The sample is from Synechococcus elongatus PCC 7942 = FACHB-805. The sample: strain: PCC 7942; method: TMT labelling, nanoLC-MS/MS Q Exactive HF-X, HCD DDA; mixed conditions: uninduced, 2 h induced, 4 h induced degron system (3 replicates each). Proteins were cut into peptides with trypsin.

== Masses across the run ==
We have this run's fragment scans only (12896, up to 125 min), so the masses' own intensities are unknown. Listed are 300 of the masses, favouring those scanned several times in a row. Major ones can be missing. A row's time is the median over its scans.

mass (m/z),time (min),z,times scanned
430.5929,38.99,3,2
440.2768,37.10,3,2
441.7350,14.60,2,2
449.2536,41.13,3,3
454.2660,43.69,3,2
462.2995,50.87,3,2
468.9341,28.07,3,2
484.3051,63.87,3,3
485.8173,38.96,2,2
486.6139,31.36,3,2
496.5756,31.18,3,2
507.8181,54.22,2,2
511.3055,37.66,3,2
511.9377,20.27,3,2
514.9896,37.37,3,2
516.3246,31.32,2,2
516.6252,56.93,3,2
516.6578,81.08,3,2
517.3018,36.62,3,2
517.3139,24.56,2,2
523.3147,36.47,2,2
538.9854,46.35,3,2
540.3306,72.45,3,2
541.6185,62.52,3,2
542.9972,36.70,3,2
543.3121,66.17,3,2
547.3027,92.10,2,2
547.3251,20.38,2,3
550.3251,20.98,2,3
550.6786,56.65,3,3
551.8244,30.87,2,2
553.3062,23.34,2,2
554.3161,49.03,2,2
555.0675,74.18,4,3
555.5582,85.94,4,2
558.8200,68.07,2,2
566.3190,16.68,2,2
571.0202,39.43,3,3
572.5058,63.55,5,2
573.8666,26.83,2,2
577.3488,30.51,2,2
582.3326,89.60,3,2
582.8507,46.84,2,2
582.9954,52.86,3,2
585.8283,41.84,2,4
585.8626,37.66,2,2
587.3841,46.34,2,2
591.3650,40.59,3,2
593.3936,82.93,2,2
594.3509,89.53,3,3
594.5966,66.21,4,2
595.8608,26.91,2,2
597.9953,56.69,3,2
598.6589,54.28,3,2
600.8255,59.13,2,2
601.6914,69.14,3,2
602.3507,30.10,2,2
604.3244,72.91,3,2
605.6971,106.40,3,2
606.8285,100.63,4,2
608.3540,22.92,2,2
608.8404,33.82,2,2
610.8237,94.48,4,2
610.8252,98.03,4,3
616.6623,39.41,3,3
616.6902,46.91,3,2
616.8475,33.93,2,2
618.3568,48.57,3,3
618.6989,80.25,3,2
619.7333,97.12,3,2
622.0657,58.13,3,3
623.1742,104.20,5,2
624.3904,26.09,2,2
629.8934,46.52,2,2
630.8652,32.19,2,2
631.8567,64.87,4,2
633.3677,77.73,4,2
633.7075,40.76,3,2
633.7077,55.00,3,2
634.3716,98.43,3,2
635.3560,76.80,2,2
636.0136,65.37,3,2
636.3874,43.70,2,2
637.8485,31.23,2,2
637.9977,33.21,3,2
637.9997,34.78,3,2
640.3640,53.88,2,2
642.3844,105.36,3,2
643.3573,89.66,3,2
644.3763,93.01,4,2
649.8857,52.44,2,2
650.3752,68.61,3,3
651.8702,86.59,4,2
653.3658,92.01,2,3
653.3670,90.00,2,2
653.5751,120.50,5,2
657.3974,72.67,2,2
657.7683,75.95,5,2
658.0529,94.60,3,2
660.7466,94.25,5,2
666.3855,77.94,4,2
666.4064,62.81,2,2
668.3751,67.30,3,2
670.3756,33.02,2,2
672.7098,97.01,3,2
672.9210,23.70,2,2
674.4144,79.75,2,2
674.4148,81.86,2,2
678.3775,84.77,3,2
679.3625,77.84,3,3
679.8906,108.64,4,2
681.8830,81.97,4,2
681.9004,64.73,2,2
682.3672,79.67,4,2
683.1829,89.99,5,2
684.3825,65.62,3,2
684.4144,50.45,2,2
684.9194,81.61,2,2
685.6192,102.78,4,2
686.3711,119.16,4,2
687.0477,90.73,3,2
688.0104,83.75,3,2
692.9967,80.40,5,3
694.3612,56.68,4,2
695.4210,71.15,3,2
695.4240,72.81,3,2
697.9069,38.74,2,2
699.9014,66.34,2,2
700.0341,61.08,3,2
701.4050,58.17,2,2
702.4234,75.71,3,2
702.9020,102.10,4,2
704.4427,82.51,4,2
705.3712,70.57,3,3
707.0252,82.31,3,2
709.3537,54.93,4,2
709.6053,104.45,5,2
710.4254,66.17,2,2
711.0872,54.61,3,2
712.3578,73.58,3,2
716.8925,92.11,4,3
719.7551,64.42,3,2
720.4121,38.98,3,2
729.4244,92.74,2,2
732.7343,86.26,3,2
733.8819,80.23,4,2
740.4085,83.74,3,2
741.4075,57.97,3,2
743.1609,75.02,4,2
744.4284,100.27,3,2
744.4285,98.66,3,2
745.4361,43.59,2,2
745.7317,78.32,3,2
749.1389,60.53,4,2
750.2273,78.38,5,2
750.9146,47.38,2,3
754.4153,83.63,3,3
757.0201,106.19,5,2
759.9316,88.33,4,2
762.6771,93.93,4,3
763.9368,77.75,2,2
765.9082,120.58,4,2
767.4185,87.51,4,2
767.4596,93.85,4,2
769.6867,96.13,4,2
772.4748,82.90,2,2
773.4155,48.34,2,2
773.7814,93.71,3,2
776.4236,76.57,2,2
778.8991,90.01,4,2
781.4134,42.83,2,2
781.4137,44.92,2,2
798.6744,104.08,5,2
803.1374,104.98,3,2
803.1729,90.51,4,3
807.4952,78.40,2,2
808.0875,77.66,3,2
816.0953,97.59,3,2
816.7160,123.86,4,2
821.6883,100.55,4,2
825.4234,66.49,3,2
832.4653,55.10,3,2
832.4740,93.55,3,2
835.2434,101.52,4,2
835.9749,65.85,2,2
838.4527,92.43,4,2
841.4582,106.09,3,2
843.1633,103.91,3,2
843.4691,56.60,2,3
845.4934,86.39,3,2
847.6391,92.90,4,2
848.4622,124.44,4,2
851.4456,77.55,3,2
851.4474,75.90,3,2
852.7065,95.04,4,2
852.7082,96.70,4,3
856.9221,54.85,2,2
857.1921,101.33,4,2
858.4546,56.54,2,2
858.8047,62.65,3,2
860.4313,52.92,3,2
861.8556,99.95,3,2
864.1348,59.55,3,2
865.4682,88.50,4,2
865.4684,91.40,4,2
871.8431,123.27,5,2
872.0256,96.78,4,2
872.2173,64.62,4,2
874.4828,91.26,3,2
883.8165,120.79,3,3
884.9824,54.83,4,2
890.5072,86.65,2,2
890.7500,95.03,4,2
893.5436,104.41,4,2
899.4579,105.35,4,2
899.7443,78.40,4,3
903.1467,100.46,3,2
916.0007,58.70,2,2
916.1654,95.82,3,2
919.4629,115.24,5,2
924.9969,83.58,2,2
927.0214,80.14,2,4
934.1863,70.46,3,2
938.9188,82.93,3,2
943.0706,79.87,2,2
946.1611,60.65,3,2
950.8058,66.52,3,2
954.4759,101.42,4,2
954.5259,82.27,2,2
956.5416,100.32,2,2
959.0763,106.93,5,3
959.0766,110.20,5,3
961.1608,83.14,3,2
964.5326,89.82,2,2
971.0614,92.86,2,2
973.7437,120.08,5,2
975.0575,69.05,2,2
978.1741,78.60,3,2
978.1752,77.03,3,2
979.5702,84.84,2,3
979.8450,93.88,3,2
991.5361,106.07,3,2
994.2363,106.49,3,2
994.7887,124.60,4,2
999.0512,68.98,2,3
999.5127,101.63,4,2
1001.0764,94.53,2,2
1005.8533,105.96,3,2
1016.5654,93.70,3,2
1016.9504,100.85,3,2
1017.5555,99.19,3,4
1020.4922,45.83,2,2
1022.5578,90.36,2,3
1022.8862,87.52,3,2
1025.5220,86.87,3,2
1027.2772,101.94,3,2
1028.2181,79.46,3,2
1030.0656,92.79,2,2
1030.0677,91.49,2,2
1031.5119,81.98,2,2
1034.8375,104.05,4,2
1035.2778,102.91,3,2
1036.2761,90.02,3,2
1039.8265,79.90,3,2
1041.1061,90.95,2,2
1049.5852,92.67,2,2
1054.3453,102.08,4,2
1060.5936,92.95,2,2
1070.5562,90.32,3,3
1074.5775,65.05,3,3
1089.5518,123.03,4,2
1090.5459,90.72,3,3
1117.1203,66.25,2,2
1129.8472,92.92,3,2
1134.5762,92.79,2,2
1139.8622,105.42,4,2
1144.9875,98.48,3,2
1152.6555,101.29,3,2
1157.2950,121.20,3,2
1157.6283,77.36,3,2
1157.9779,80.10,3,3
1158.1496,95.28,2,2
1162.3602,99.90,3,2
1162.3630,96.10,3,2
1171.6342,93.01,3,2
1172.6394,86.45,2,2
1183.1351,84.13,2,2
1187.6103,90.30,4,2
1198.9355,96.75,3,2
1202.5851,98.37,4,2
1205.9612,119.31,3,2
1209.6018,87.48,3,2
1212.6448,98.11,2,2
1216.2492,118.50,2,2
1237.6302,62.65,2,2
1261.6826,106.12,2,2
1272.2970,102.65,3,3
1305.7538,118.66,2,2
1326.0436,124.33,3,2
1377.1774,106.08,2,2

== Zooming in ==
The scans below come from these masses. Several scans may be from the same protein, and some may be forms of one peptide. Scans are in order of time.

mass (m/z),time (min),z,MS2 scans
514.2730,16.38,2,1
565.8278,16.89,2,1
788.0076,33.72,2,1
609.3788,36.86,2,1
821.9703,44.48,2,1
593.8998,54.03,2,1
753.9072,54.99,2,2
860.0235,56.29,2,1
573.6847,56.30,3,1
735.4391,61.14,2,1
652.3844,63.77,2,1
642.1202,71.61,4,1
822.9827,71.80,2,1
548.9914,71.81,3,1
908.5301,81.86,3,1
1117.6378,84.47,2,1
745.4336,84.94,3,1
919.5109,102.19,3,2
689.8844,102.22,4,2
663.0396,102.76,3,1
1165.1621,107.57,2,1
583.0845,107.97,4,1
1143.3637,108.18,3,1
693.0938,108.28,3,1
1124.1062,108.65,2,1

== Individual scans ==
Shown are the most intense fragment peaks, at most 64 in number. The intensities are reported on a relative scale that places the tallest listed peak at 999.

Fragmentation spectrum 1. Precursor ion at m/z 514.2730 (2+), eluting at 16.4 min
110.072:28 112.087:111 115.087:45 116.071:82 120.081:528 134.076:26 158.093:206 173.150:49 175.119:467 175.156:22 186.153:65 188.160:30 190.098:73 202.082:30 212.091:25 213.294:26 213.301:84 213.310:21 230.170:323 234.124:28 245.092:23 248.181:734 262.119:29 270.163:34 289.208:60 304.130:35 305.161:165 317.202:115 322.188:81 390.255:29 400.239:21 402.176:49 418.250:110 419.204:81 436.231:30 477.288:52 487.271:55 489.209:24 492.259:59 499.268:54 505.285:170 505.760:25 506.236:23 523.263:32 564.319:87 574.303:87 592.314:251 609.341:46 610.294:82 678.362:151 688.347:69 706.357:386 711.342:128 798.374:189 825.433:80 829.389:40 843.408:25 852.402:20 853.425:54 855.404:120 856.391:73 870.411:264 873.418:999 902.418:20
Peak annotations: 112.087 (Imm-R-NH3), 120.081 (Imm-F), 158.093 (y1-NH3+), 175.119 (y1+), 202.082 (int. SN), 230.170 (whole tag), 234.124 (int. NF-CO), 262.119 (int. NF), 289.208 (a1+), 305.161 (y2-NH3+), 317.202 (b1+), 322.188 (y2+), 390.255 (a2+), 400.239 (b2-H2O+), 418.250 (b2+), 419.204 (y3-NH3+), 436.231 (y3+), 477.288 (a3+), 487.271 (b3-H2O+), 505.285 (b3+), 505.760 (prec-NH3++), 506.236 (y4-NH3+), 523.263 (y4+), 564.319 (a4+), 574.303 (b4-H2O+), 592.314 (b4+), 610.294 (y5+), 678.362 (a5+), 688.347 (b5-H2O+), 706.357 (b5+), 711.342 (y6+), 825.433 (a6+), 853.425 (b6+)
Peptide matches: {"(+229.16)-STSSNFR": "99%"}

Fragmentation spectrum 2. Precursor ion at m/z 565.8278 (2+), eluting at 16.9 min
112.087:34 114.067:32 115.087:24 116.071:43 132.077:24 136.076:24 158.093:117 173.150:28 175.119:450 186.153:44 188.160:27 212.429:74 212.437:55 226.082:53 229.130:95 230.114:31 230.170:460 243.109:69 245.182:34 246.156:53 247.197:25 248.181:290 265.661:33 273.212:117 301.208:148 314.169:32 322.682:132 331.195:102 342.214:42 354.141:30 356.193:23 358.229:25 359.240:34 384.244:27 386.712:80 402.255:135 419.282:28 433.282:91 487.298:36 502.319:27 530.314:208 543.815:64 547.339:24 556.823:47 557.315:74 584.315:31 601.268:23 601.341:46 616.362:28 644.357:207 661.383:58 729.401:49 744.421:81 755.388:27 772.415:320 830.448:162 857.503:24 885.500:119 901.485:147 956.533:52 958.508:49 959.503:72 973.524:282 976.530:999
Peak annotations: 112.087 (Imm-R-NH3), 158.093 (y1-NH3+), 175.119 (y1+), 229.130 (y2-NH3+), 230.114 (int. TQ), 230.170 (whole tag), 243.109 (int. QN), 246.156 (y2+), 273.212 (a1+), 301.208 (b1+), 342.214 (y3-NH3+), 356.193 (int. NQL), 359.240 (y3+), 384.244 (b2-H2O+), 402.255 (b2+), 487.298 (y4+), 502.319 (a3+), 530.314 (b3+), 556.823 (prec-H2O++), 557.315 (prec-NH3++), 584.315 (y5-NH3+), 601.341 (y5+), 616.362 (a4+), 644.357 (b4+), 729.401 (y6+), 744.421 (a5+), 755.388 (b5-NH3+), 772.415 (b5+), 830.448 (y7+), 857.503 (a6+), 885.500 (b6+), 956.533 (b7+)
Peptide matches: {"(+229.16)-ATQNQLAR": "99%"}

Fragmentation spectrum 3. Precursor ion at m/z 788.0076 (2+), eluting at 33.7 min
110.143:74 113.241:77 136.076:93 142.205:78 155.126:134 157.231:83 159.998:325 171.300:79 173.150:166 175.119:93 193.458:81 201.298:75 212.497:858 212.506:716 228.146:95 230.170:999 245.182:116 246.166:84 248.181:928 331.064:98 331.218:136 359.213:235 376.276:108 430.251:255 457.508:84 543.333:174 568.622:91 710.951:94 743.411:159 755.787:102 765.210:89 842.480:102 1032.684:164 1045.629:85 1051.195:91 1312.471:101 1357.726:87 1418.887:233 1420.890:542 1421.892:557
Peak annotations: 230.170 (whole tag), 331.218 (a1+), 359.213 (b1+), 376.276 (y1+), 430.251 (b2+), 543.333 (b3+), 743.411 (b5+), 842.480 (b6+), 1032.684 (y5+)
Peptide matches: {"(+229.16)-EAIAEVK(+229.16)K(+229.16)": "99%"}

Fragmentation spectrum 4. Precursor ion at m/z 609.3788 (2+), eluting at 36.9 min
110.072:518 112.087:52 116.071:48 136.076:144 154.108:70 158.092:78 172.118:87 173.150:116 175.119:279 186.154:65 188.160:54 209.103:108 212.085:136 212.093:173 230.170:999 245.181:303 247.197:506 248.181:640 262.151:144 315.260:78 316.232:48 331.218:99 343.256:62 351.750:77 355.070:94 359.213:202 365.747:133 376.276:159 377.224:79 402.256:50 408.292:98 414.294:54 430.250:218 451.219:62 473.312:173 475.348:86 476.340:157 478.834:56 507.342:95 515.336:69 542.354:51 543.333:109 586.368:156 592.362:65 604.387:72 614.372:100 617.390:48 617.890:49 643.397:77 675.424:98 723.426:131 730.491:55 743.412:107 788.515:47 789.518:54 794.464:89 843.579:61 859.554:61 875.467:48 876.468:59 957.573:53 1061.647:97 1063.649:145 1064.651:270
Relative to scan 3, this peptide measures about 357.26 Da lighter. The peaks in common include that scan's b1+, b2+, b3+, b5+ and y1+. Moved by the same mass: scan 3's y5+ to 675.424 (y4+ here).
Peak annotations: 230.170 (whole tag), 331.218 (a1+), 359.213 (b1+), 376.276 (y1+), 402.256 (a2+), 430.250 (b2+), 475.348 (y2+), 515.336 (a3+), 543.333 (b3+), 604.387 (y3+), 614.372 (b4+), 675.424 (y4+), 743.412 (b5+), 788.515 (y5+), 859.554 (y6+)
Peptide matches: {"(+229.16)-EAIAEVK(+229.16)": "99%"}

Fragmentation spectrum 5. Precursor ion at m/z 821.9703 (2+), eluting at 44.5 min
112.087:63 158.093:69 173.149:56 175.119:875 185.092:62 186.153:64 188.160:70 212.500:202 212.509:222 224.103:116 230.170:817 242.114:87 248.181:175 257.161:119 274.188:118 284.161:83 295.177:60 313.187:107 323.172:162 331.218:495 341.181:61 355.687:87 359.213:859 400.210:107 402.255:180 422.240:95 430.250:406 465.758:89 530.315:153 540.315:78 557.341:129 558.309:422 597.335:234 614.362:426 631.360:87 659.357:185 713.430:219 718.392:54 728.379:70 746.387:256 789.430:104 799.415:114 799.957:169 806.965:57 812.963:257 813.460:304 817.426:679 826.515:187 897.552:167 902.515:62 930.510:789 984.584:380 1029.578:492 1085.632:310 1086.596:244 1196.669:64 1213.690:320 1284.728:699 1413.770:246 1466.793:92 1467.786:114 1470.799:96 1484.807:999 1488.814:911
Peak annotations: 112.087 (Imm-R-NH3), 158.093 (y1-NH3+), 175.119 (y1+), 185.092 (int. PS), 224.103 (int. GPS-H2O), 230.170 (whole tag), 242.114 (int. GPS), 257.161 (y2-NH3+), 274.188 (y2+), 284.161 (int. PSV), 331.218 (a1+), 341.181 (int. VGPS), 359.213 (b1+), 402.255 (a2+), 430.250 (b2+), 530.315 (a3+), 540.315 (y5-NH3+), 557.341 (y5+), 558.309 (b3+), 597.335 (y6-NH3+), 614.362 (y6+), 631.360 (a4+), 659.357 (b4+), 713.430 (y7+), 718.392 (a5+), 728.379 (b5-H2O+), 746.387 (b5+), 789.430 (a6+), 799.415 (b6-H2O+), 812.963 (prec-H2O++), 813.460 (prec-NH3++), 817.426 (b6+), 826.515 (y8+), 897.552 (y9+), 902.515 (a7+), 930.510 (b7+), 984.584 (y10+), 1029.578 (b8+), 1085.632 (y11+), 1086.596 (b9+), 1196.669 (y12-NH3+), 1213.690 (y12+), 1284.728 (y13+)
Peptide matches: {"(+229.16)-EAQTSALVGPSVVR": "99%"}

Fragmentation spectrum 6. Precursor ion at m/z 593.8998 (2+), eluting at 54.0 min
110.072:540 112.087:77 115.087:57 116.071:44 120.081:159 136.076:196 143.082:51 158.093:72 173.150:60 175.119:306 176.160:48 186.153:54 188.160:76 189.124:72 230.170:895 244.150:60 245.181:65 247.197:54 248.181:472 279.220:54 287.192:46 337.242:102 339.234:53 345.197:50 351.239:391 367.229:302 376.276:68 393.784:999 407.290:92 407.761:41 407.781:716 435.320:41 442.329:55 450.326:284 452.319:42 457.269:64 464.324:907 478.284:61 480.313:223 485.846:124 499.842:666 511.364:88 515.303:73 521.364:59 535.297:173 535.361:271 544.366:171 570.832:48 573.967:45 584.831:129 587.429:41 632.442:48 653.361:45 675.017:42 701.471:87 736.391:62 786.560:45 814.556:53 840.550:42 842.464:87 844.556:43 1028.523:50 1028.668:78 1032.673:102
Peak annotations: 189.124 (y2+), 230.170 (whole tag), 464.324 (b4++), 499.842 (b5++), 535.361 (b6++), 587.429 (b1+), 701.471 (b2+), 786.560 (a3+), 814.556 (b3+)
Peptide matches: {"(+229.16)-K(+229.16)NILAAV": "98%"}

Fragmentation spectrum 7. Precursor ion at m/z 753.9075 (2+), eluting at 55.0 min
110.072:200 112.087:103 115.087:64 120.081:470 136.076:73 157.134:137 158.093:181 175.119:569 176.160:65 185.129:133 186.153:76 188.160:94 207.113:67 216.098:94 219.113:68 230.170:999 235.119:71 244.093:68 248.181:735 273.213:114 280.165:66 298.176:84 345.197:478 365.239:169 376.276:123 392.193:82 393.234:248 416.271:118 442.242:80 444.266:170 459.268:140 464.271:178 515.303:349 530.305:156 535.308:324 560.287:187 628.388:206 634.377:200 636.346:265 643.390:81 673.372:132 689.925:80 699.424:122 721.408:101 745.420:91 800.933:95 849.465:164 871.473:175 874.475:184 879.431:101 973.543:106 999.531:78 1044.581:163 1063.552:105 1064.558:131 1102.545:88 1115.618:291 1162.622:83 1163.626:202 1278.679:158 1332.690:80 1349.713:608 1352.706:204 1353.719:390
Peak annotations: 112.087 (Imm-R-NH3), 120.081 (Imm-F), 158.093 (y1-NH3+), 175.119 (y1+), 230.170 (whole tag), 244.093 (int. AGD), 345.197 (b1+), 392.193 (y3-NH3+), 416.271 (a2+), 444.266 (b2+), 515.303 (b3+), 628.388 (b4+), 636.346 (y5+), 699.424 (b5+), 871.473 (b7+), 879.431 (y8+), 999.531 (b8+), 1063.552 (y10+), 1064.558 (y10+ isotope), 1162.622 (y11+), 1332.690 (b11+)
Peptide matches: {"(+229.16)-DVAIAGDQVSFR": "99%"}

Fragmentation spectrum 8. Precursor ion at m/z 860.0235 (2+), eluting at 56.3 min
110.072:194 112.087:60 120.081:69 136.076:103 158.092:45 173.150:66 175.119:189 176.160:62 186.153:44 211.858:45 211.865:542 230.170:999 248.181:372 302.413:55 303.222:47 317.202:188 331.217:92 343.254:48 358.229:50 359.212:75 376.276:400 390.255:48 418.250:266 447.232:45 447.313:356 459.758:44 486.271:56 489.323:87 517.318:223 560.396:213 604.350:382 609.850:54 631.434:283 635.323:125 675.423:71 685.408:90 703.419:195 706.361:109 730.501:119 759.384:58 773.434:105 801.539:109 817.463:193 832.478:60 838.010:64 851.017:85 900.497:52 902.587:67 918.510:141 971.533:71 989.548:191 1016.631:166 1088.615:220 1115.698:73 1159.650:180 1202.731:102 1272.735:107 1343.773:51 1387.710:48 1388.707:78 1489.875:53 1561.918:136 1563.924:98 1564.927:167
Peak annotations: 230.170 (whole tag), 317.202 (b1+), 376.276 (y1+), 390.255 (a2+), 418.250 (b2+), 447.313 (y2+), 489.323 (a3+), 517.318 (b3+), 560.396 (y3+), 604.350 (b4+), 631.434 (y4+), 675.423 (a5+), 685.408 (b5-H2O+), 703.419 (b5+), 730.501 (y5+), 801.539 (y6+), 817.463 (b6+), 851.017 (prec-H2O++), 900.497 (b7-H2O+), 902.587 (y7+), 918.510 (b7+), 971.533 (b8-H2O+), 989.548 (b8+), 1016.631 (y8+), 1088.615 (b9+), 1115.698 (y9+), 1159.650 (b10+), 1202.731 (y10+), 1272.735 (b11+), 1343.773 (b12+)
Peptide matches: {"(+229.16)-STVSVNTAVALAK(+229.16)": "99%"}

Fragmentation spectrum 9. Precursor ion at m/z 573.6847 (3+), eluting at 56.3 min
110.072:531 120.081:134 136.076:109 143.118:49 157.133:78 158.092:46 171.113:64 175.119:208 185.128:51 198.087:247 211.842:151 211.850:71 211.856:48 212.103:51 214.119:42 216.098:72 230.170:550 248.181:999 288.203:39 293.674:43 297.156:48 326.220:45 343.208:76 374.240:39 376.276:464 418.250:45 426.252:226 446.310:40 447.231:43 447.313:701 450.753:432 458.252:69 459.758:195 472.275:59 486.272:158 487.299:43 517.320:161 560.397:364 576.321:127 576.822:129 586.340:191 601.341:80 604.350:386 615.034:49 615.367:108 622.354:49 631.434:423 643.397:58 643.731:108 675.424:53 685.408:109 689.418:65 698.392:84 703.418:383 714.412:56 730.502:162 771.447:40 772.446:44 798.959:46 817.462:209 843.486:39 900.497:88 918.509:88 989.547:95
Same neutral mass as scan 8, at another charge and at about the same time. The peaks in common include that scan's b6+, b7+, b8+, y1+, y2+, y3+, y4+ and y5+.
Peak annotations: 230.170 (whole tag), 376.276 (y1+), 418.250 (b2+), 447.313 (y2+), 517.320 (b3+), 560.397 (y3+), 586.340 (b4-H2O+), 604.350 (b4+), 631.434 (y4+), 675.424 (a5+), 685.408 (b5-H2O+), 703.418 (b5+), 730.502 (y5+), 817.462 (b6+), 900.497 (b7-H2O+), 918.509 (b7+), 989.547 (b8+)
Peptide matches: {"(+229.16)-STVSVNTAVALAK(+229.16)": "99%"}

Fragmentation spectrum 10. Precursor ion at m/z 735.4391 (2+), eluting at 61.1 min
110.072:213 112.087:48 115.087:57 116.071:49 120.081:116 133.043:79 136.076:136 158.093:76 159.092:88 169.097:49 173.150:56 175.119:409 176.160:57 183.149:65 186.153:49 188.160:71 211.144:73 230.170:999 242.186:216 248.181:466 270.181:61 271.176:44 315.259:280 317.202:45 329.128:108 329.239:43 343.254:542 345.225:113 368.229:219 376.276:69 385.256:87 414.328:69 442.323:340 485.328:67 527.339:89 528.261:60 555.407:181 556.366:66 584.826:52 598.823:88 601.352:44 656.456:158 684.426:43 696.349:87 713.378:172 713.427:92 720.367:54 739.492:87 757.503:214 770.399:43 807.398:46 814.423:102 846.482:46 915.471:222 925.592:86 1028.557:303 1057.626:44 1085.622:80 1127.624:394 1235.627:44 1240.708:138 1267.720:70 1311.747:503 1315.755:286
Peak annotations: 112.087 (Imm-R-NH3), 133.043 (Imm-C(cam)), 158.093 (y1-NH3+), 169.097 (int. PA), 175.119 (y1+), 183.149 (int. PL-CO), 211.144 (int. PL), 230.170 (whole tag), 271.176 (y2-NH3+), 315.259 (a1+), 329.128 (int. PAC(+57.02)), 343.254 (b1+), 368.229 (y3-NH3+), 385.256 (y3+), 414.328 (a2+), 442.323 (b2+), 528.261 (y4-NH3+), 555.407 (b3+), 656.456 (b4+), 696.349 (y6-NH3+), 713.378 (y6+), 739.492 (b5-H2O+), 757.503 (b5+), 814.423 (y7+), 915.471 (y8+), 925.592 (b7+), 1028.557 (y9+), 1057.626 (a8+), 1085.622 (b8+), 1127.624 (y10+)
Peptide matches: {"(+229.16)-LVLTTPAC(+57.02)PLR": "99%"}

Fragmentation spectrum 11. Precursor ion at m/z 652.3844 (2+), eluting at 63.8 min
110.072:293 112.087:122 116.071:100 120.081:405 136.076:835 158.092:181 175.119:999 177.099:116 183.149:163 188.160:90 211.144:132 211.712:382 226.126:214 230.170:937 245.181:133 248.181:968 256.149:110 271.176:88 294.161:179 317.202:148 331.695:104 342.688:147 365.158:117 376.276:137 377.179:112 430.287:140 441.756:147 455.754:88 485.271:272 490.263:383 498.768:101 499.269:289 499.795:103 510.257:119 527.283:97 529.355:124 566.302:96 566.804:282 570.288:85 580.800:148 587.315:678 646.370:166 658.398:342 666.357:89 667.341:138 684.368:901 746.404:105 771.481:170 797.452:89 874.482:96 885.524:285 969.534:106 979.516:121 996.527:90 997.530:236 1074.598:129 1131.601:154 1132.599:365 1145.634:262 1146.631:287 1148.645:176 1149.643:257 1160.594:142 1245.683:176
Peak annotations: 112.087 (Imm-R-NH3), 158.092 (y1-NH3+), 175.119 (y1+), 230.170 (whole tag), 271.176 (y2-NH3+), 317.202 (b1+), 430.287 (b2+), 529.355 (b3+), 646.370 (y5+), 658.398 (b4+), 771.481 (b5+), 874.482 (y7+), 885.524 (b6+)
Peptide matches: {"(+229.16)-SLVELNMIR": "99%"}
Probable second peptide in the scan: (+229.16)-RFETFSYLPPLSDR, charge 3, m/z 653.02; its peaks: 377.179 (y3+), 490.263 (y4+), 587.315 (y5+), 684.368 (y6+), 797.452 (y7+), 997.530 (b6+), 1160.594 (b7+)

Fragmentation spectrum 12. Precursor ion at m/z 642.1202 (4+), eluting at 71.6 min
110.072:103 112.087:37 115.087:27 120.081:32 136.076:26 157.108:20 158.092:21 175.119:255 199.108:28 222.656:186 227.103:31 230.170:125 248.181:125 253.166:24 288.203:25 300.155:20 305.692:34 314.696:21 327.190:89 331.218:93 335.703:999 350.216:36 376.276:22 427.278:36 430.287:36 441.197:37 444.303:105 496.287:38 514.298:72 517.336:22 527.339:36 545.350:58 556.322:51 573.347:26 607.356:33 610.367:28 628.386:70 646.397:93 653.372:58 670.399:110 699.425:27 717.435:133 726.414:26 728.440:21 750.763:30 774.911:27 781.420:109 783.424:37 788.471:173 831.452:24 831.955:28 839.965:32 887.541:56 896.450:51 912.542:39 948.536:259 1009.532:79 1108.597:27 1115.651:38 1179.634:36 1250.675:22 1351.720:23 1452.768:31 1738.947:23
Peak annotations: 112.087 (Imm-R-NH3), 157.108 (y1-H2O+), 158.092 (y1-NH3+), 175.119 (y1+), 199.108 (int. PE-CO), 222.656 (y3++), 227.103 (int. PE), 230.170 (whole tag), 300.155 (int. LDA), 327.190 (y5-NH3++), 331.218 (b1+), 335.703 (y5++), 427.278 (y3-NH3+), 441.197 (int. PVED), 444.303 (b2+), 496.287 (int. PELR), 527.339 (b3-H2O+), 545.350 (b3+), 556.322 (y4-NH3+), 573.347 (y4+), 628.386 (b4-H2O+), 646.397 (b4+), 653.372 (y5-NH3+), 670.399 (y5+), 699.425 (b5-H2O+), 717.435 (b5+), 728.440 (b12++), 774.911 (y13-NH3++), 783.424 (y13++), 788.471 (b6+), 831.452 (y14-NH3++), 831.955 (y14-NH3++ isotope), 839.965 (y14++), 887.541 (b7+), 948.536 (b16++), 1115.651 (b9+)
Peptide matches: {"(+229.16)-TLTTAAVLDALRPVEDPELRR": "99%"}

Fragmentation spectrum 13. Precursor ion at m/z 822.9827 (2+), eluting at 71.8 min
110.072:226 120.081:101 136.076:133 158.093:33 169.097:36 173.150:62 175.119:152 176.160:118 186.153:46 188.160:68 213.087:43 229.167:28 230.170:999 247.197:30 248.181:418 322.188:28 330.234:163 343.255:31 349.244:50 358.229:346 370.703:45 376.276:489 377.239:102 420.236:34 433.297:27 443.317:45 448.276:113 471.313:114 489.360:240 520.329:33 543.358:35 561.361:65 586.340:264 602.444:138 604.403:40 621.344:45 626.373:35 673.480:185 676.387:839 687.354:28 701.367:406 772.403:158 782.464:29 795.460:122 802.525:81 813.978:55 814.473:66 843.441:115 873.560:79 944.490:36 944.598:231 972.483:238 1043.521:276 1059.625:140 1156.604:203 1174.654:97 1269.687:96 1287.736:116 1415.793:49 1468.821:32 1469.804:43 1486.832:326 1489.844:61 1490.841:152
Peak annotations: 230.170 (whole tag), 330.234 (a1+), 358.229 (b1+), 376.276 (y1+), 443.317 (a2+), 471.313 (b2+), 489.360 (y2+), 586.340 (b3+), 602.444 (y3+), 673.480 (y4+), 701.367 (b4+), 772.403 (b5+), 802.525 (y5+), 813.978 (prec-H2O++), 814.473 (prec-NH3++), 843.441 (b6+), 873.560 (y6+), 944.490 (a7+), 944.598 (y7+), 972.483 (b7+), 1043.521 (b8+), 1059.625 (y8+), 1156.604 (b9+), 1174.654 (y9+), 1269.687 (b10+), 1287.736 (y10+)
Peptide matches: {"(+229.16)-QLDDAAEALLK(+229.16)": "99%"}

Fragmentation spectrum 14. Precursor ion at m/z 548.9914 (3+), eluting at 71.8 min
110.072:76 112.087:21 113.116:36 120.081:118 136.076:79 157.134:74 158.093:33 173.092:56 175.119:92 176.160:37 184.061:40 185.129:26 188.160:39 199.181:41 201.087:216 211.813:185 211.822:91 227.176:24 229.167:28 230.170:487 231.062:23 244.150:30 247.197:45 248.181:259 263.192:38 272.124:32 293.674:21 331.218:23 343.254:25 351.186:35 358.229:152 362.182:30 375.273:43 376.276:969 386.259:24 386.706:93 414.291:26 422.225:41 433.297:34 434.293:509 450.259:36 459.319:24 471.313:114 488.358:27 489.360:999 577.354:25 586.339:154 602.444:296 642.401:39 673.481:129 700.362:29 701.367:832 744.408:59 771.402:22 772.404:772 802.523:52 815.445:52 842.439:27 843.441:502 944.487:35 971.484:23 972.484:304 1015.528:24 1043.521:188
The same neutral mass as scan 13, at another charge and at about the same time. Shared peaks include that scan's b6+, b7+, b8+, y1+, y2+, y3+, y4+ and y5+.
Peak annotations: 157.134 (int. AL-CO), 173.092 (int. AE-CO), 185.129 (int. AL), 199.181 (int. LL-CO), 201.087 (int. AE), 227.176 (int. LL), 230.170 (whole tag), 231.062 (int. DD), 272.124 (int. AAE), 358.229 (b1+), 376.276 (y1+), 471.313 (b2+), 489.360 (y2+), 586.339 (b3+), 602.444 (y3+), 673.481 (y4+), 701.367 (b4+), 744.408 (a5+), 772.404 (b5+), 802.523 (y5+), 815.445 (a6+), 843.441 (b6+), 944.487 (a7+), 972.484 (b7+), 1015.528 (a8+), 1043.521 (b8+)
Peptide matches: {"(+229.16)-QLDDAAEALLK(+229.16)": "99%"}

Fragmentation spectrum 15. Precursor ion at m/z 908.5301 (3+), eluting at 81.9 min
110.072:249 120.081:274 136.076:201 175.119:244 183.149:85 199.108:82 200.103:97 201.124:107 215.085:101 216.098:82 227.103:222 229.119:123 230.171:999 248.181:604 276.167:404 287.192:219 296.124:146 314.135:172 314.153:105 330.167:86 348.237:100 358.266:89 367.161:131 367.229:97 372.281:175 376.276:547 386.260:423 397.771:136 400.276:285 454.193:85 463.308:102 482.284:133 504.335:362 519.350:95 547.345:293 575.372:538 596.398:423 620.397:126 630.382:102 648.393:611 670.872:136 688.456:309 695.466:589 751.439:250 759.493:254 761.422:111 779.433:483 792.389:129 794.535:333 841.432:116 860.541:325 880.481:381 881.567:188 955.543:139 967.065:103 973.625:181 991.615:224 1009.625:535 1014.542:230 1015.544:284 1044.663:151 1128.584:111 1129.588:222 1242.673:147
Peak annotations: 230.171 (whole tag), 287.192 (b1+), 296.124 (int. PES-H2O), 314.135 (int. PES), 358.266 (a2+), 376.276 (y1+), 386.260 (b2+), 504.335 (y2+), 575.372 (y3+), 596.398 (b4+), 688.456 (y4+), 695.466 (b5+), 759.493 (y5+), 794.535 (b6+), 860.541 (y6+), 881.567 (b7+), 973.625 (y7+), 991.615 (b8-H2O+), 1009.625 (b8+), 1044.663 (y8+)
Peptide matches: {"(+229.16)-GVPIVVSQPESASAQALTAIAQK(+229.16)": "99%"}

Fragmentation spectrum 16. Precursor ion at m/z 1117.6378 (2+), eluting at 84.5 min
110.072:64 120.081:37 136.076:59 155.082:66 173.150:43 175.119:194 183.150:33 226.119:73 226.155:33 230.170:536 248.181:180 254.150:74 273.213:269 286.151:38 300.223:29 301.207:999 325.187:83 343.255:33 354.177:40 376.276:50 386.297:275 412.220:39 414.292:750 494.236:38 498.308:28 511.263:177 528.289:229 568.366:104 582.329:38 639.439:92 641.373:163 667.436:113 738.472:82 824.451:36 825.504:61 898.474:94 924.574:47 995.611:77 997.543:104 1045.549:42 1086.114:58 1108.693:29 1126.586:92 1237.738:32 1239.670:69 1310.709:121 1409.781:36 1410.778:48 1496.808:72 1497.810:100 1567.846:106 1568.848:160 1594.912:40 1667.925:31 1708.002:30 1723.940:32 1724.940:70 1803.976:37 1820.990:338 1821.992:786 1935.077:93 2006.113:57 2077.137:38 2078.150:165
Peak annotations: 155.082 (int. PG), 175.119 (y1+), 226.119 (int. PQ), 230.170 (whole tag), 254.150 (int. PGV), 273.213 (a1+), 286.151 (y2-NH3+), 301.207 (b1+), 325.187 (int. PGVA), 354.177 (int. PQQ), 386.297 (a2+), 412.220 (int. PGVAS), 414.292 (b2+), 511.263 (y4-NH3+), 528.289 (y4+), 568.366 (b4+), 639.439 (a5+), 641.373 (y5+), 667.436 (b5+), 738.472 (b6+), 825.504 (b7+), 898.474 (y8+), 924.574 (b8+), 995.611 (b9+), 997.543 (y9+), 1108.693 (b10+), 1126.586 (y10+), 1237.738 (b11+), 1239.670 (y11+), 1310.709 (y12+), 1409.781 (y13+), 1410.778 (y13+ isotope), 1496.808 (y14+), 1497.810 (y14+ isotope), 1567.846 (y15+), 1568.848 (y15+ isotope), 1723.940 (y17+), 1803.976 (y18-NH3+), 1820.990 (y18+)
Peptide matches: {"(+229.16)-ALPGVASVAIEVGAEIPQQR": "99%"}

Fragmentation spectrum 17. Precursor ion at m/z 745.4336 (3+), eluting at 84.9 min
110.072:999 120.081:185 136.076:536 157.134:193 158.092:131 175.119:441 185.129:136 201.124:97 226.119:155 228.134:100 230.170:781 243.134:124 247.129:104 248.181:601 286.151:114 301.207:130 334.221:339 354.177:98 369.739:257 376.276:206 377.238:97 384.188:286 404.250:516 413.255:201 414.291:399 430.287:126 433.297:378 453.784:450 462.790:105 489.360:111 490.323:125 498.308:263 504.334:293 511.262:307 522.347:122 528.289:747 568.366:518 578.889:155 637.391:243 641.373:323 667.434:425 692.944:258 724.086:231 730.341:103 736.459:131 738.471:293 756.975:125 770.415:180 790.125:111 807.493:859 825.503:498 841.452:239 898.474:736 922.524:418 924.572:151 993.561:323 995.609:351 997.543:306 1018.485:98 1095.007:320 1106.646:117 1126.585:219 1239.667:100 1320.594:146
Same neutral mass as scan 16, at another charge and at about the same time. Shared peaks include that scan's b9+, y1+, y4+, y5+, y8+, y9+, y10+ and y11+.
Peak annotations: 157.134 (int. AI-CO), 158.092 (y1-NH3+), 175.119 (y1+), 185.129 (int. AI), 226.119 (int. PQ), 228.134 (int. GVA), 230.170 (whole tag), 243.134 (int. IE), 286.151 (y2-NH3+), 301.207 (b1+), 354.177 (int. PQQ), 414.291 (b2+), 511.262 (y4-NH3+), 528.289 (y4+), 568.366 (b4+), 641.373 (y5+), 667.434 (b5+), 738.471 (b6+), 770.415 (y6+), 807.493 (b7-H2O+), 825.503 (b7+), 841.452 (y7+), 898.474 (y8+), 924.572 (b8+), 995.609 (b9+), 997.543 (y9+), 1126.585 (y10+), 1239.667 (y11+)
Peptide matches: {"(+229.16)-ALPGVASVAIEVGAEIPQQR": "99%"}

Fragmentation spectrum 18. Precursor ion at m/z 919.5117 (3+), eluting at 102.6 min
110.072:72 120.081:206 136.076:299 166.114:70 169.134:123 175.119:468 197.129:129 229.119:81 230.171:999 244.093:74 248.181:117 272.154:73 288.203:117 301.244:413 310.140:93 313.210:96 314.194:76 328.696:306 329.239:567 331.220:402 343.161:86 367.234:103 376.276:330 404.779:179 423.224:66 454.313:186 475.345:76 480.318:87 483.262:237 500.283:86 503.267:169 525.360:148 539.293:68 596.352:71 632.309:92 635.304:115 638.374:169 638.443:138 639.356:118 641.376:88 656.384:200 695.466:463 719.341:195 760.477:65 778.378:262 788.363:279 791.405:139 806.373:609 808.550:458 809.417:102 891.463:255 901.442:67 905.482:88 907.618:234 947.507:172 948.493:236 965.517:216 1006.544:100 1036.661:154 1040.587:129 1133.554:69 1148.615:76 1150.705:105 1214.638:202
Peak annotations: 120.081 (Imm-F), 136.076 (Imm-Y), 166.114 (y2++), 169.134 (int. PV-CO), 175.119 (y1+), 197.129 (int. PV), 229.119 (int. VE), 230.171 (whole tag), 244.093 (int. EN), 272.154 (y4++), 301.244 (a1+), 310.140 (int. PPD), 313.210 (y2-H2O+), 314.194 (y2-NH3+), 328.696 (y5++), 329.239 (b1+), 331.220 (y2+), 343.161 (int. VEN), 367.234 (int. PVLG), 423.224 (int. IPPD), 480.318 (int. PVLGI), 483.262 (y8++), 525.360 (b3+), 635.304 (int. PPDLPD), 638.374 (y5-H2O+), 638.443 (b4+), 639.356 (y5-NH3+), 656.384 (y5+), 695.466 (b5+), 808.550 (b6+), 907.618 (b7+), 947.507 (y8-H2O+), 948.493 (y8-NH3+), 965.517 (y8+), 1036.661 (b8+), 1150.705 (b9+), 1214.638 (y21++)
Peptide matches: {"(+229.16)-VPVLGIVENMSYFIPPDLPDRR": "99%"}

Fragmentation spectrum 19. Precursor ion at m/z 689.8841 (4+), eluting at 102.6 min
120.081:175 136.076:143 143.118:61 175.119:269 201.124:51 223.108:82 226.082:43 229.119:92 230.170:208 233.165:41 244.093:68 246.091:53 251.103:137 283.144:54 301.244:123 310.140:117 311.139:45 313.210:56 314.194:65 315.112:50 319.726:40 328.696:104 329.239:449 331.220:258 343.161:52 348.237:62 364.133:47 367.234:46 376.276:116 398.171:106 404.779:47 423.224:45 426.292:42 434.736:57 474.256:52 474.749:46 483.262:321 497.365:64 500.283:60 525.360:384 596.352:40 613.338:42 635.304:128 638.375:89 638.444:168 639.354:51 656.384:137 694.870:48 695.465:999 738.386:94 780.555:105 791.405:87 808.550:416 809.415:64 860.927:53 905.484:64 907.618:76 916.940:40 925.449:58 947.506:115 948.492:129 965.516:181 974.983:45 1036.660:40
The same neutral mass as scan 18, at another charge and at about the same time. The peaks in common include that scan's b7+, b8+, y1+, y2+, y5+, y5++, y8+ and y8++.
Peak annotations: 120.081 (Imm-F), 136.076 (Imm-Y), 175.119 (y1+), 201.124 (int. VE-CO), 223.108 (int. SY-CO), 226.082 (int. EN-H2O), 229.119 (int. VE), 230.170 (whole tag), 244.093 (int. EN), 246.091 (int. NM), 251.103 (int. SY), 283.144 (int. YF-CO), 301.244 (a1+), 310.140 (int. PPD), 311.139 (int. YF), 313.210 (y2-H2O+), 314.194 (y2-NH3+), 328.696 (y5++), 329.239 (b1+), 331.220 (y2+), 343.161 (int. VEN), 367.234 (int. PVLG), 398.171 (int. SYF), 423.224 (int. IPPD), 426.292 (b2+), 434.736 (y7++), 474.256 (y8-H2O++), 474.749 (y8-NH3++), 483.262 (y8++), 497.365 (a3+), 525.360 (b3+), 613.338 (y10++), 635.304 (int. PPDLPD), 638.375 (y5-H2O+), 638.444 (b4+), 639.354 (y5-NH3+), 656.384 (y5+), 694.870 (y11++), 695.465 (b5+), 738.386 (y12++), 780.555 (a6+), 808.550 (b6+), 860.927 (y14++), 907.618 (b7+), 916.940 (y15-NH3++), 925.449 (y15++), 947.506 (y8-H2O+), 948.492 (y8-NH3+), 965.516 (y8+), 974.983 (y16++), 1036.660 (b8+)
Peptide matches: {"(+229.16)-VPVLGIVENMSYFIPPDLPDRR": "99%"}

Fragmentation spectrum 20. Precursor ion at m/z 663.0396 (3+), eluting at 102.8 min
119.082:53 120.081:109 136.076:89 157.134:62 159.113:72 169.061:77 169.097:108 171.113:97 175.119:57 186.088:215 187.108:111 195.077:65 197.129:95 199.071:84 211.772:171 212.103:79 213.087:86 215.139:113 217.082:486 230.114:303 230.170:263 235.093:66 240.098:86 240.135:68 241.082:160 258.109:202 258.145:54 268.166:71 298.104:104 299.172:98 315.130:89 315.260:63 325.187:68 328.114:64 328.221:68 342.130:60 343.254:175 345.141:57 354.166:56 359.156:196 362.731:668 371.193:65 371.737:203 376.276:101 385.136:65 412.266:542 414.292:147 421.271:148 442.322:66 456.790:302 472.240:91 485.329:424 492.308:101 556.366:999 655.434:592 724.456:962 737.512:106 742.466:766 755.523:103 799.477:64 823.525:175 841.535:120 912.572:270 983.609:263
Peak annotations: 159.113 (int. VS-CO), 169.097 (int. VS-H2O), 171.113 (int. AV), 186.088 (int. GQ), 187.108 (int. VS), 197.129 (int. LT-H2O), 212.103 (int. TQ-H2O), 215.139 (int. LT), 217.082 (y2-H2O+), 230.114 (int. TQ), 230.170 (whole tag), 235.093 (y2+), 240.098 (int. QE-H2O), 240.135 (int. AVS-H2O), 258.109 (int. QE), 258.145 (int. AVS), 299.172 (int. LGQ), 315.130 (int. GQE), 315.260 (a1+), 343.254 (b1+), 345.141 (y3-H2O+), 359.156 (int. TQE), 371.193 (int. QEL), 414.292 (b2+), 472.240 (int. LTQE), 485.329 (b3+), 556.366 (b4+), 655.434 (b5+), 724.456 (b6-H2O+), 742.466 (b6+), 823.525 (b7-H2O+), 841.535 (b7+), 912.572 (b8+), 983.609 (b9+)
Peptide matches: {"(+229.16)-IAAAVSVAALTQELGQES": "99%"}

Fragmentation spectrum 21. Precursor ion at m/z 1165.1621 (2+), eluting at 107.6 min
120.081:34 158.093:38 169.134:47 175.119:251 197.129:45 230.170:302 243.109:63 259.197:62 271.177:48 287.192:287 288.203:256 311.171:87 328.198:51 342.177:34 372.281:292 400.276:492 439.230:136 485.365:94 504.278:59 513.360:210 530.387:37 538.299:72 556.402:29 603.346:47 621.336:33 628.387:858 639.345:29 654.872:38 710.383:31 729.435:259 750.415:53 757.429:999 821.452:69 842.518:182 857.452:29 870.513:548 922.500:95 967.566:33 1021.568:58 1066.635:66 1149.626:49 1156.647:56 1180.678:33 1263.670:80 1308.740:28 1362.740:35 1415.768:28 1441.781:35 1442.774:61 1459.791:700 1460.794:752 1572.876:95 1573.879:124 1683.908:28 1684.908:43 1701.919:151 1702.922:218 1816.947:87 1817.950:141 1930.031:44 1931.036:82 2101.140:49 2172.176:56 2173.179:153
Peak annotations: 120.081 (Imm-F), 158.093 (y1-NH3+), 169.134 (int. PV-CO), 175.119 (y1+), 197.129 (int. PV), 230.170 (whole tag), 243.109 (int. NQ), 259.197 (a1+), 271.177 (y2-NH3+), 287.192 (b1+), 288.203 (y2+), 311.171 (int. PVN), 342.177 (int. VNQ), 372.281 (a2+), 400.276 (b2+), 439.230 (int. PVNQ), 485.365 (a3+), 504.278 (y4+), 513.360 (b3+), 538.299 (int. PVNQV), 603.346 (y5+), 628.387 (b4+), 639.345 (int. PVNQVT), 729.435 (a5+), 750.415 (y6+), 757.429 (b5+), 821.452 (y7+), 842.518 (a6+), 870.513 (b6+), 922.500 (y8+), 967.566 (b7+), 1021.568 (y9+), 1066.635 (b8+), 1149.626 (y10+), 1156.647 (prec-NH3++), 1180.678 (b9+), 1263.670 (y11+), 1308.740 (b10+), 1362.740 (y12+), 1441.781 (y13-H2O+), 1442.774 (y13-NH3+), 1459.791 (y13+), 1460.794 (y13+ isotope), 1572.876 (y14+), 1573.879 (y14+ isotope), 1683.908 (y15-H2O+), 1684.908 (y15-H2O+ isotope), 1701.919 (y15+), 1702.922 (y15+ isotope), 1816.947 (y16+), 1817.950 (y16+ isotope), 1930.031 (y17+), 1931.036 (y17+ isotope)
Peptide matches: {"(+229.16)-GLIDEIPVNQVTAFVSELR": "90%"}

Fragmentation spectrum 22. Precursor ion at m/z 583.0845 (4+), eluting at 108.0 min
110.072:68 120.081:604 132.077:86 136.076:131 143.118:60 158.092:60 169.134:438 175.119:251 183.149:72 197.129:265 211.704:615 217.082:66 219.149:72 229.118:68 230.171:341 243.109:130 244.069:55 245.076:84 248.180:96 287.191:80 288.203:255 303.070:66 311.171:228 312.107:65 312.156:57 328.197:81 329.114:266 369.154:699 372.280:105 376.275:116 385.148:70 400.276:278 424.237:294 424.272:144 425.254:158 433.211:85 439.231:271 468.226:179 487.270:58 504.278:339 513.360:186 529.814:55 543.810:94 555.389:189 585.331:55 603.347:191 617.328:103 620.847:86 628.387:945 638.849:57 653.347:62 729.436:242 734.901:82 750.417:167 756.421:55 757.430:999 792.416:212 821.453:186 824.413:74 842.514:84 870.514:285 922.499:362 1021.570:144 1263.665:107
The same neutral mass as scan 21, in a different charge state and at about the same time. Recurring here: scan 21's y2+, y4+, y5+, y6+, y7+, y8+, y9+ and y11+.
Peak annotations: 120.081 (Imm-F), 158.092 (y1-NH3+), 169.134 (int. PV-CO), 175.119 (y1+), 197.129 (int. PV), 217.082 (int. SE), 229.118 (int. ID), 230.171 (whole tag), 243.109 (int. NQ), 245.076 (int. DE), 287.191 (b1+), 288.203 (y2+), 311.171 (int. PVN), 372.280 (a2+), 400.276 (b2+), 439.231 (int. PVNQ), 504.278 (y4+), 513.360 (b3+), 585.331 (y5-H2O+), 603.347 (y5+), 628.387 (b4+), 729.436 (a5+), 750.417 (y6+), 757.430 (b5+), 821.453 (y7+), 842.514 (a6+), 870.514 (b6+), 922.499 (y8+), 1021.570 (y9+), 1263.665 (y11+)
Peptide matches: {"(+229.16)-GLIDEIPVNQVTAFVSELR": "90%"}

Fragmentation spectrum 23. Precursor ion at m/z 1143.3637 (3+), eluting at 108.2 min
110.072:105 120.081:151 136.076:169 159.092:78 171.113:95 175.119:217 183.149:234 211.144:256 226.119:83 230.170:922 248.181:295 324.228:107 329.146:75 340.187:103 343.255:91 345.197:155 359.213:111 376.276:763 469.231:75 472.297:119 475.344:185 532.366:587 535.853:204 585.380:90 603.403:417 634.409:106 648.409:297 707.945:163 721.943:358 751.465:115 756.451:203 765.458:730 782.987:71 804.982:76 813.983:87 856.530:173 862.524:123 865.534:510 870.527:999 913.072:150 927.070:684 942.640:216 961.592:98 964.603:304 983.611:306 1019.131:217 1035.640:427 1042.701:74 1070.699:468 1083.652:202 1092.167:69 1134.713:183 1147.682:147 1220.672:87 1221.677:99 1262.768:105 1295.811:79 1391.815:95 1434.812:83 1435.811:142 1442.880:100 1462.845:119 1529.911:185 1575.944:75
Peak annotations: 120.081 (Imm-F), 136.076 (Imm-Y), 171.113 (int. VA), 183.149 (int. PL-CO), 211.144 (int. PL), 226.119 (int. QP), 230.170 (whole tag), 324.228 (int. PLI), 329.146 (int. AEQ), 359.213 (b1+), 376.276 (y1+), 472.297 (b2+), 475.344 (y2+), 532.366 (y3+), 535.853 (b5++), 585.380 (b3+), 603.403 (y4+), 648.409 (b7++), 721.943 (b8++), 756.451 (b9-H2O++), 765.458 (b9++), 804.982 (b10-H2O++), 813.983 (b10++), 865.534 (y6+), 870.527 (b11++), 927.070 (b12++), 942.640 (b4+), 964.603 (y7+), 983.611 (b13++), 1019.131 (b14++), 1035.640 (y8+), 1042.701 (a5+), 1070.699 (b5+), 1083.652 (b15++), 1134.713 (y9+), 1147.682 (b16++), 1262.768 (y10+), 1295.811 (b7+), 1391.815 (y11+), 1442.880 (b8+), 1462.845 (y12+), 1529.911 (b9+), 1575.944 (y13+)
Peptide matches: {"(+229.16)-ELLK(+229.16)QPQFSPLILAEQVAVVYAGVK(+229.16)": "99%"}

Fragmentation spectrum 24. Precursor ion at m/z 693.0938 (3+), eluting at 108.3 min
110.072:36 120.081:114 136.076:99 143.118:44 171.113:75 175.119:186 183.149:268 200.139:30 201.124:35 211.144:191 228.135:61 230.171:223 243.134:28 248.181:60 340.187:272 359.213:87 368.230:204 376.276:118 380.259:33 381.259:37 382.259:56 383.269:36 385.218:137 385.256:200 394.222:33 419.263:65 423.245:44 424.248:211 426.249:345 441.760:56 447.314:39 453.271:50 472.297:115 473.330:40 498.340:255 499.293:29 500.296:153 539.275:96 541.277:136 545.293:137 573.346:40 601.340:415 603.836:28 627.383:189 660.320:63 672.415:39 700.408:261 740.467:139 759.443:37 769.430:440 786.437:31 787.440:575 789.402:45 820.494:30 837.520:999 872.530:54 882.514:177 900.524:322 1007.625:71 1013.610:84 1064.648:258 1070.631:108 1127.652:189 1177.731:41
Peak annotations: 143.118 (int. LG-CO), 171.113 (int. LG), 175.119 (y1+), 183.149 (int. IP-CO), 201.124 (int. SL), 211.144 (int. IP), 228.135 (int. LGG), 230.171 (whole tag), 243.134 (int. LE), 340.187 (int. PLE), 359.213 (b1+), 368.230 (y3-NH3+), 385.256 (y3+), 419.263 (y7++), 453.271 (int. IPLE), 472.297 (b2+), 498.340 (y4+), 573.346 (a3+), 601.340 (b3+), 627.383 (y5+), 672.415 (a4+), 700.408 (b4+), 740.467 (y6+), 759.443 (a5+), 769.430 (b5-H2O+), 787.440 (b5+), 820.494 (y7-NH3+), 837.520 (y7+), 872.530 (a6+), 882.514 (b6-H2O+), 900.524 (b6+), 1007.625 (y9+), 1013.610 (b7+), 1064.648 (y10+), 1070.631 (b8+), 1127.652 (b9+), 1177.731 (y11+)
Peptide matches: {"(+229.16)-ELEVSLLGGIPLEIPLR": "90%"}

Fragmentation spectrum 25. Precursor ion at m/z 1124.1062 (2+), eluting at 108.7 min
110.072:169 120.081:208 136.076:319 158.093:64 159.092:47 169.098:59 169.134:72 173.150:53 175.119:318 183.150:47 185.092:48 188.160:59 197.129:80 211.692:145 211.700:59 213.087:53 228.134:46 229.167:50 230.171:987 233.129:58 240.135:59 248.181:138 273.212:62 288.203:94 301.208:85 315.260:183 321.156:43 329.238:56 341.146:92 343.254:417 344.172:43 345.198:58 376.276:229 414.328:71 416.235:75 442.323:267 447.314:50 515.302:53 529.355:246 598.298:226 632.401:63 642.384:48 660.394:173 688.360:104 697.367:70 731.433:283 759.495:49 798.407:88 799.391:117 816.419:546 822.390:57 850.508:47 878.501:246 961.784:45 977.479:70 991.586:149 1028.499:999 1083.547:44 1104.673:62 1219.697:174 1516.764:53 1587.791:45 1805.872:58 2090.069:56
Peak annotations: 120.081 (Imm-F), 158.093 (y1-NH3+), 159.092 (Imm-W), 169.134 (int. PV-CO), 175.119 (y1+), 185.092 (int. DP-CO), 197.129 (int. PV), 213.087 (int. DP), 230.171 (whole tag), 315.260 (a1+), 341.146 (int. PDQ), 343.254 (b1+), 344.172 (y2-NH3+), 414.328 (a2+), 442.323 (b2+), 529.355 (b3+), 632.401 (a4+), 642.384 (b4-H2O+), 660.394 (b4+), 688.360 (y5+), 731.433 (b5+), 799.391 (y6-NH3+), 816.419 (y6+), 850.508 (a6+), 878.501 (b6+), 991.586 (b7+), 1028.499 (y8+), 1104.673 (b8+), 1219.697 (b9+), 1516.764 (y12+), 1587.791 (y13+), 1805.872 (y15+)
Peptide matches: {"(+229.16)-LVSMAFLIDPDQPVMWR": "99%"}

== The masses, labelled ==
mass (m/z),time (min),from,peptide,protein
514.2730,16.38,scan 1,(+229.16)-STSSNFR,"Integral membrane protein, interacts with FtsH (Q31M69)"
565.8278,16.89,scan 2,(+229.16)-ATQNQLAR,atpA
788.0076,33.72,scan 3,(+229.16)-EAIAEVK(+229.16)K(+229.16),atpA
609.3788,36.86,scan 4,(+229.16)-EAIAEVK(+229.16),atpA
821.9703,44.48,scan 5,(+229.16)-EAQTSALVGPSVVR,"Integral membrane protein, interacts with FtsH (Q31M69)"
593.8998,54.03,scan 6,(+229.16)-K(+229.16)NILAAV,atpA (or a close relative)
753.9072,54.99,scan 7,(+229.16)-DVAIAGDQVSFR,Iron-sulfur cluster carrier protein (Q31P84)
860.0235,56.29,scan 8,(+229.16)-STVSVNTAVALAK(+229.16),Iron-sulfur cluster carrier protein (Q31P84)
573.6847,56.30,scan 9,(+229.16)-STVSVNTAVALAK(+229.16),Iron-sulfur cluster carrier protein (Q31P84)
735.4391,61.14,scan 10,(+229.16)-LVLTTPAC(+57.02)PLR,Iron-sulfur cluster carrier protein (Q31P84)
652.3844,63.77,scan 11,(+229.16)-SLVELNMIR,Iron-sulfur cluster carrier protein (Q31P84)
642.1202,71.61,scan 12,(+229.16)-TLTTAAVLDALRPVEDPELRR,Iron-sulfur cluster carrier protein (Q31P84)
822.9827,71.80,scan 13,(+229.16)-QLDDAAEALLK(+229.16),atpA
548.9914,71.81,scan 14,(+229.16)-QLDDAAEALLK(+229.16),atpA
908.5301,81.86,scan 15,(+229.16)-GVPIVVSQPESASAQALTAIAQK(+229.16),Iron-sulfur cluster carrier protein (Q31P84)
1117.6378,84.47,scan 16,(+229.16)-ALPGVASVAIEVGAEIPQQR,Iron-sulfur cluster carrier protein (Q31P84)
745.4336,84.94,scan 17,(+229.16)-ALPGVASVAIEVGAEIPQQR,Iron-sulfur cluster carrier protein (Q31P84)
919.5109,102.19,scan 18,(+229.16)-VPVLGIVENMSYFIPPDLPDRR,Iron-sulfur cluster carrier protein (Q31P84)
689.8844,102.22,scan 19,(+229.16)-VPVLGIVENMSYFIPPDLPDRR,Iron-sulfur cluster carrier protein (Q31P84)
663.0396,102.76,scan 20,(+229.16)-IAAAVSVAALTQELGQES,Iron-sulfur cluster carrier protein (Q31P84)
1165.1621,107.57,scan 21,(+229.16)-GLIDEIPVNQVTAFVSELR,atpA
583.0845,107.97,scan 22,(+229.16)-GLIDEIPVNQVTAFVSELR,atpA
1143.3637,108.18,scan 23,(+229.16)-ELLK(+229.16)QPQFSPLILAEQVAVVYAGVK(+229.16),atpA
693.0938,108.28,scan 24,(+229.16)-ELEVSLLGGIPLEIPLR,Iron-sulfur cluster carrier protein (Q31P84)
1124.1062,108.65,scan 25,(+229.16)-LVSMAFLIDPDQPVMWR,Iron-sulfur cluster carrier protein (Q31P84)

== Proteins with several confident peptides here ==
- Scans 1 and 5: 2 peptides of Integral membrane protein, interacts with FtsH (Synpcc7942_1820, Q31M69). These scans cover residues 2-8 and 13-26 of its 242 residues.
- Scans 2, 3, 4, 6, 13, 14, 21, 22 and 23: 7 peptides of ATP synthase subunit alpha (atpA, Q31RF1). These scans cover residues 406-413, 419-462 and 481-505 of its 505 residues. 1 of the peptides could also come from a close relative.
- Scans 7, 8, 9, 10, 11, 12, 15, 16, 17, 18, 19, 20, 24 and 25: 11 peptides of Iron-sulfur cluster carrier protein (Synpcc7942_1105, Q31P84). These scans cover residues 2-54, 67-86, 113-125, 174-190, 263-284, 299-315 and 321-361 of its 361 residues.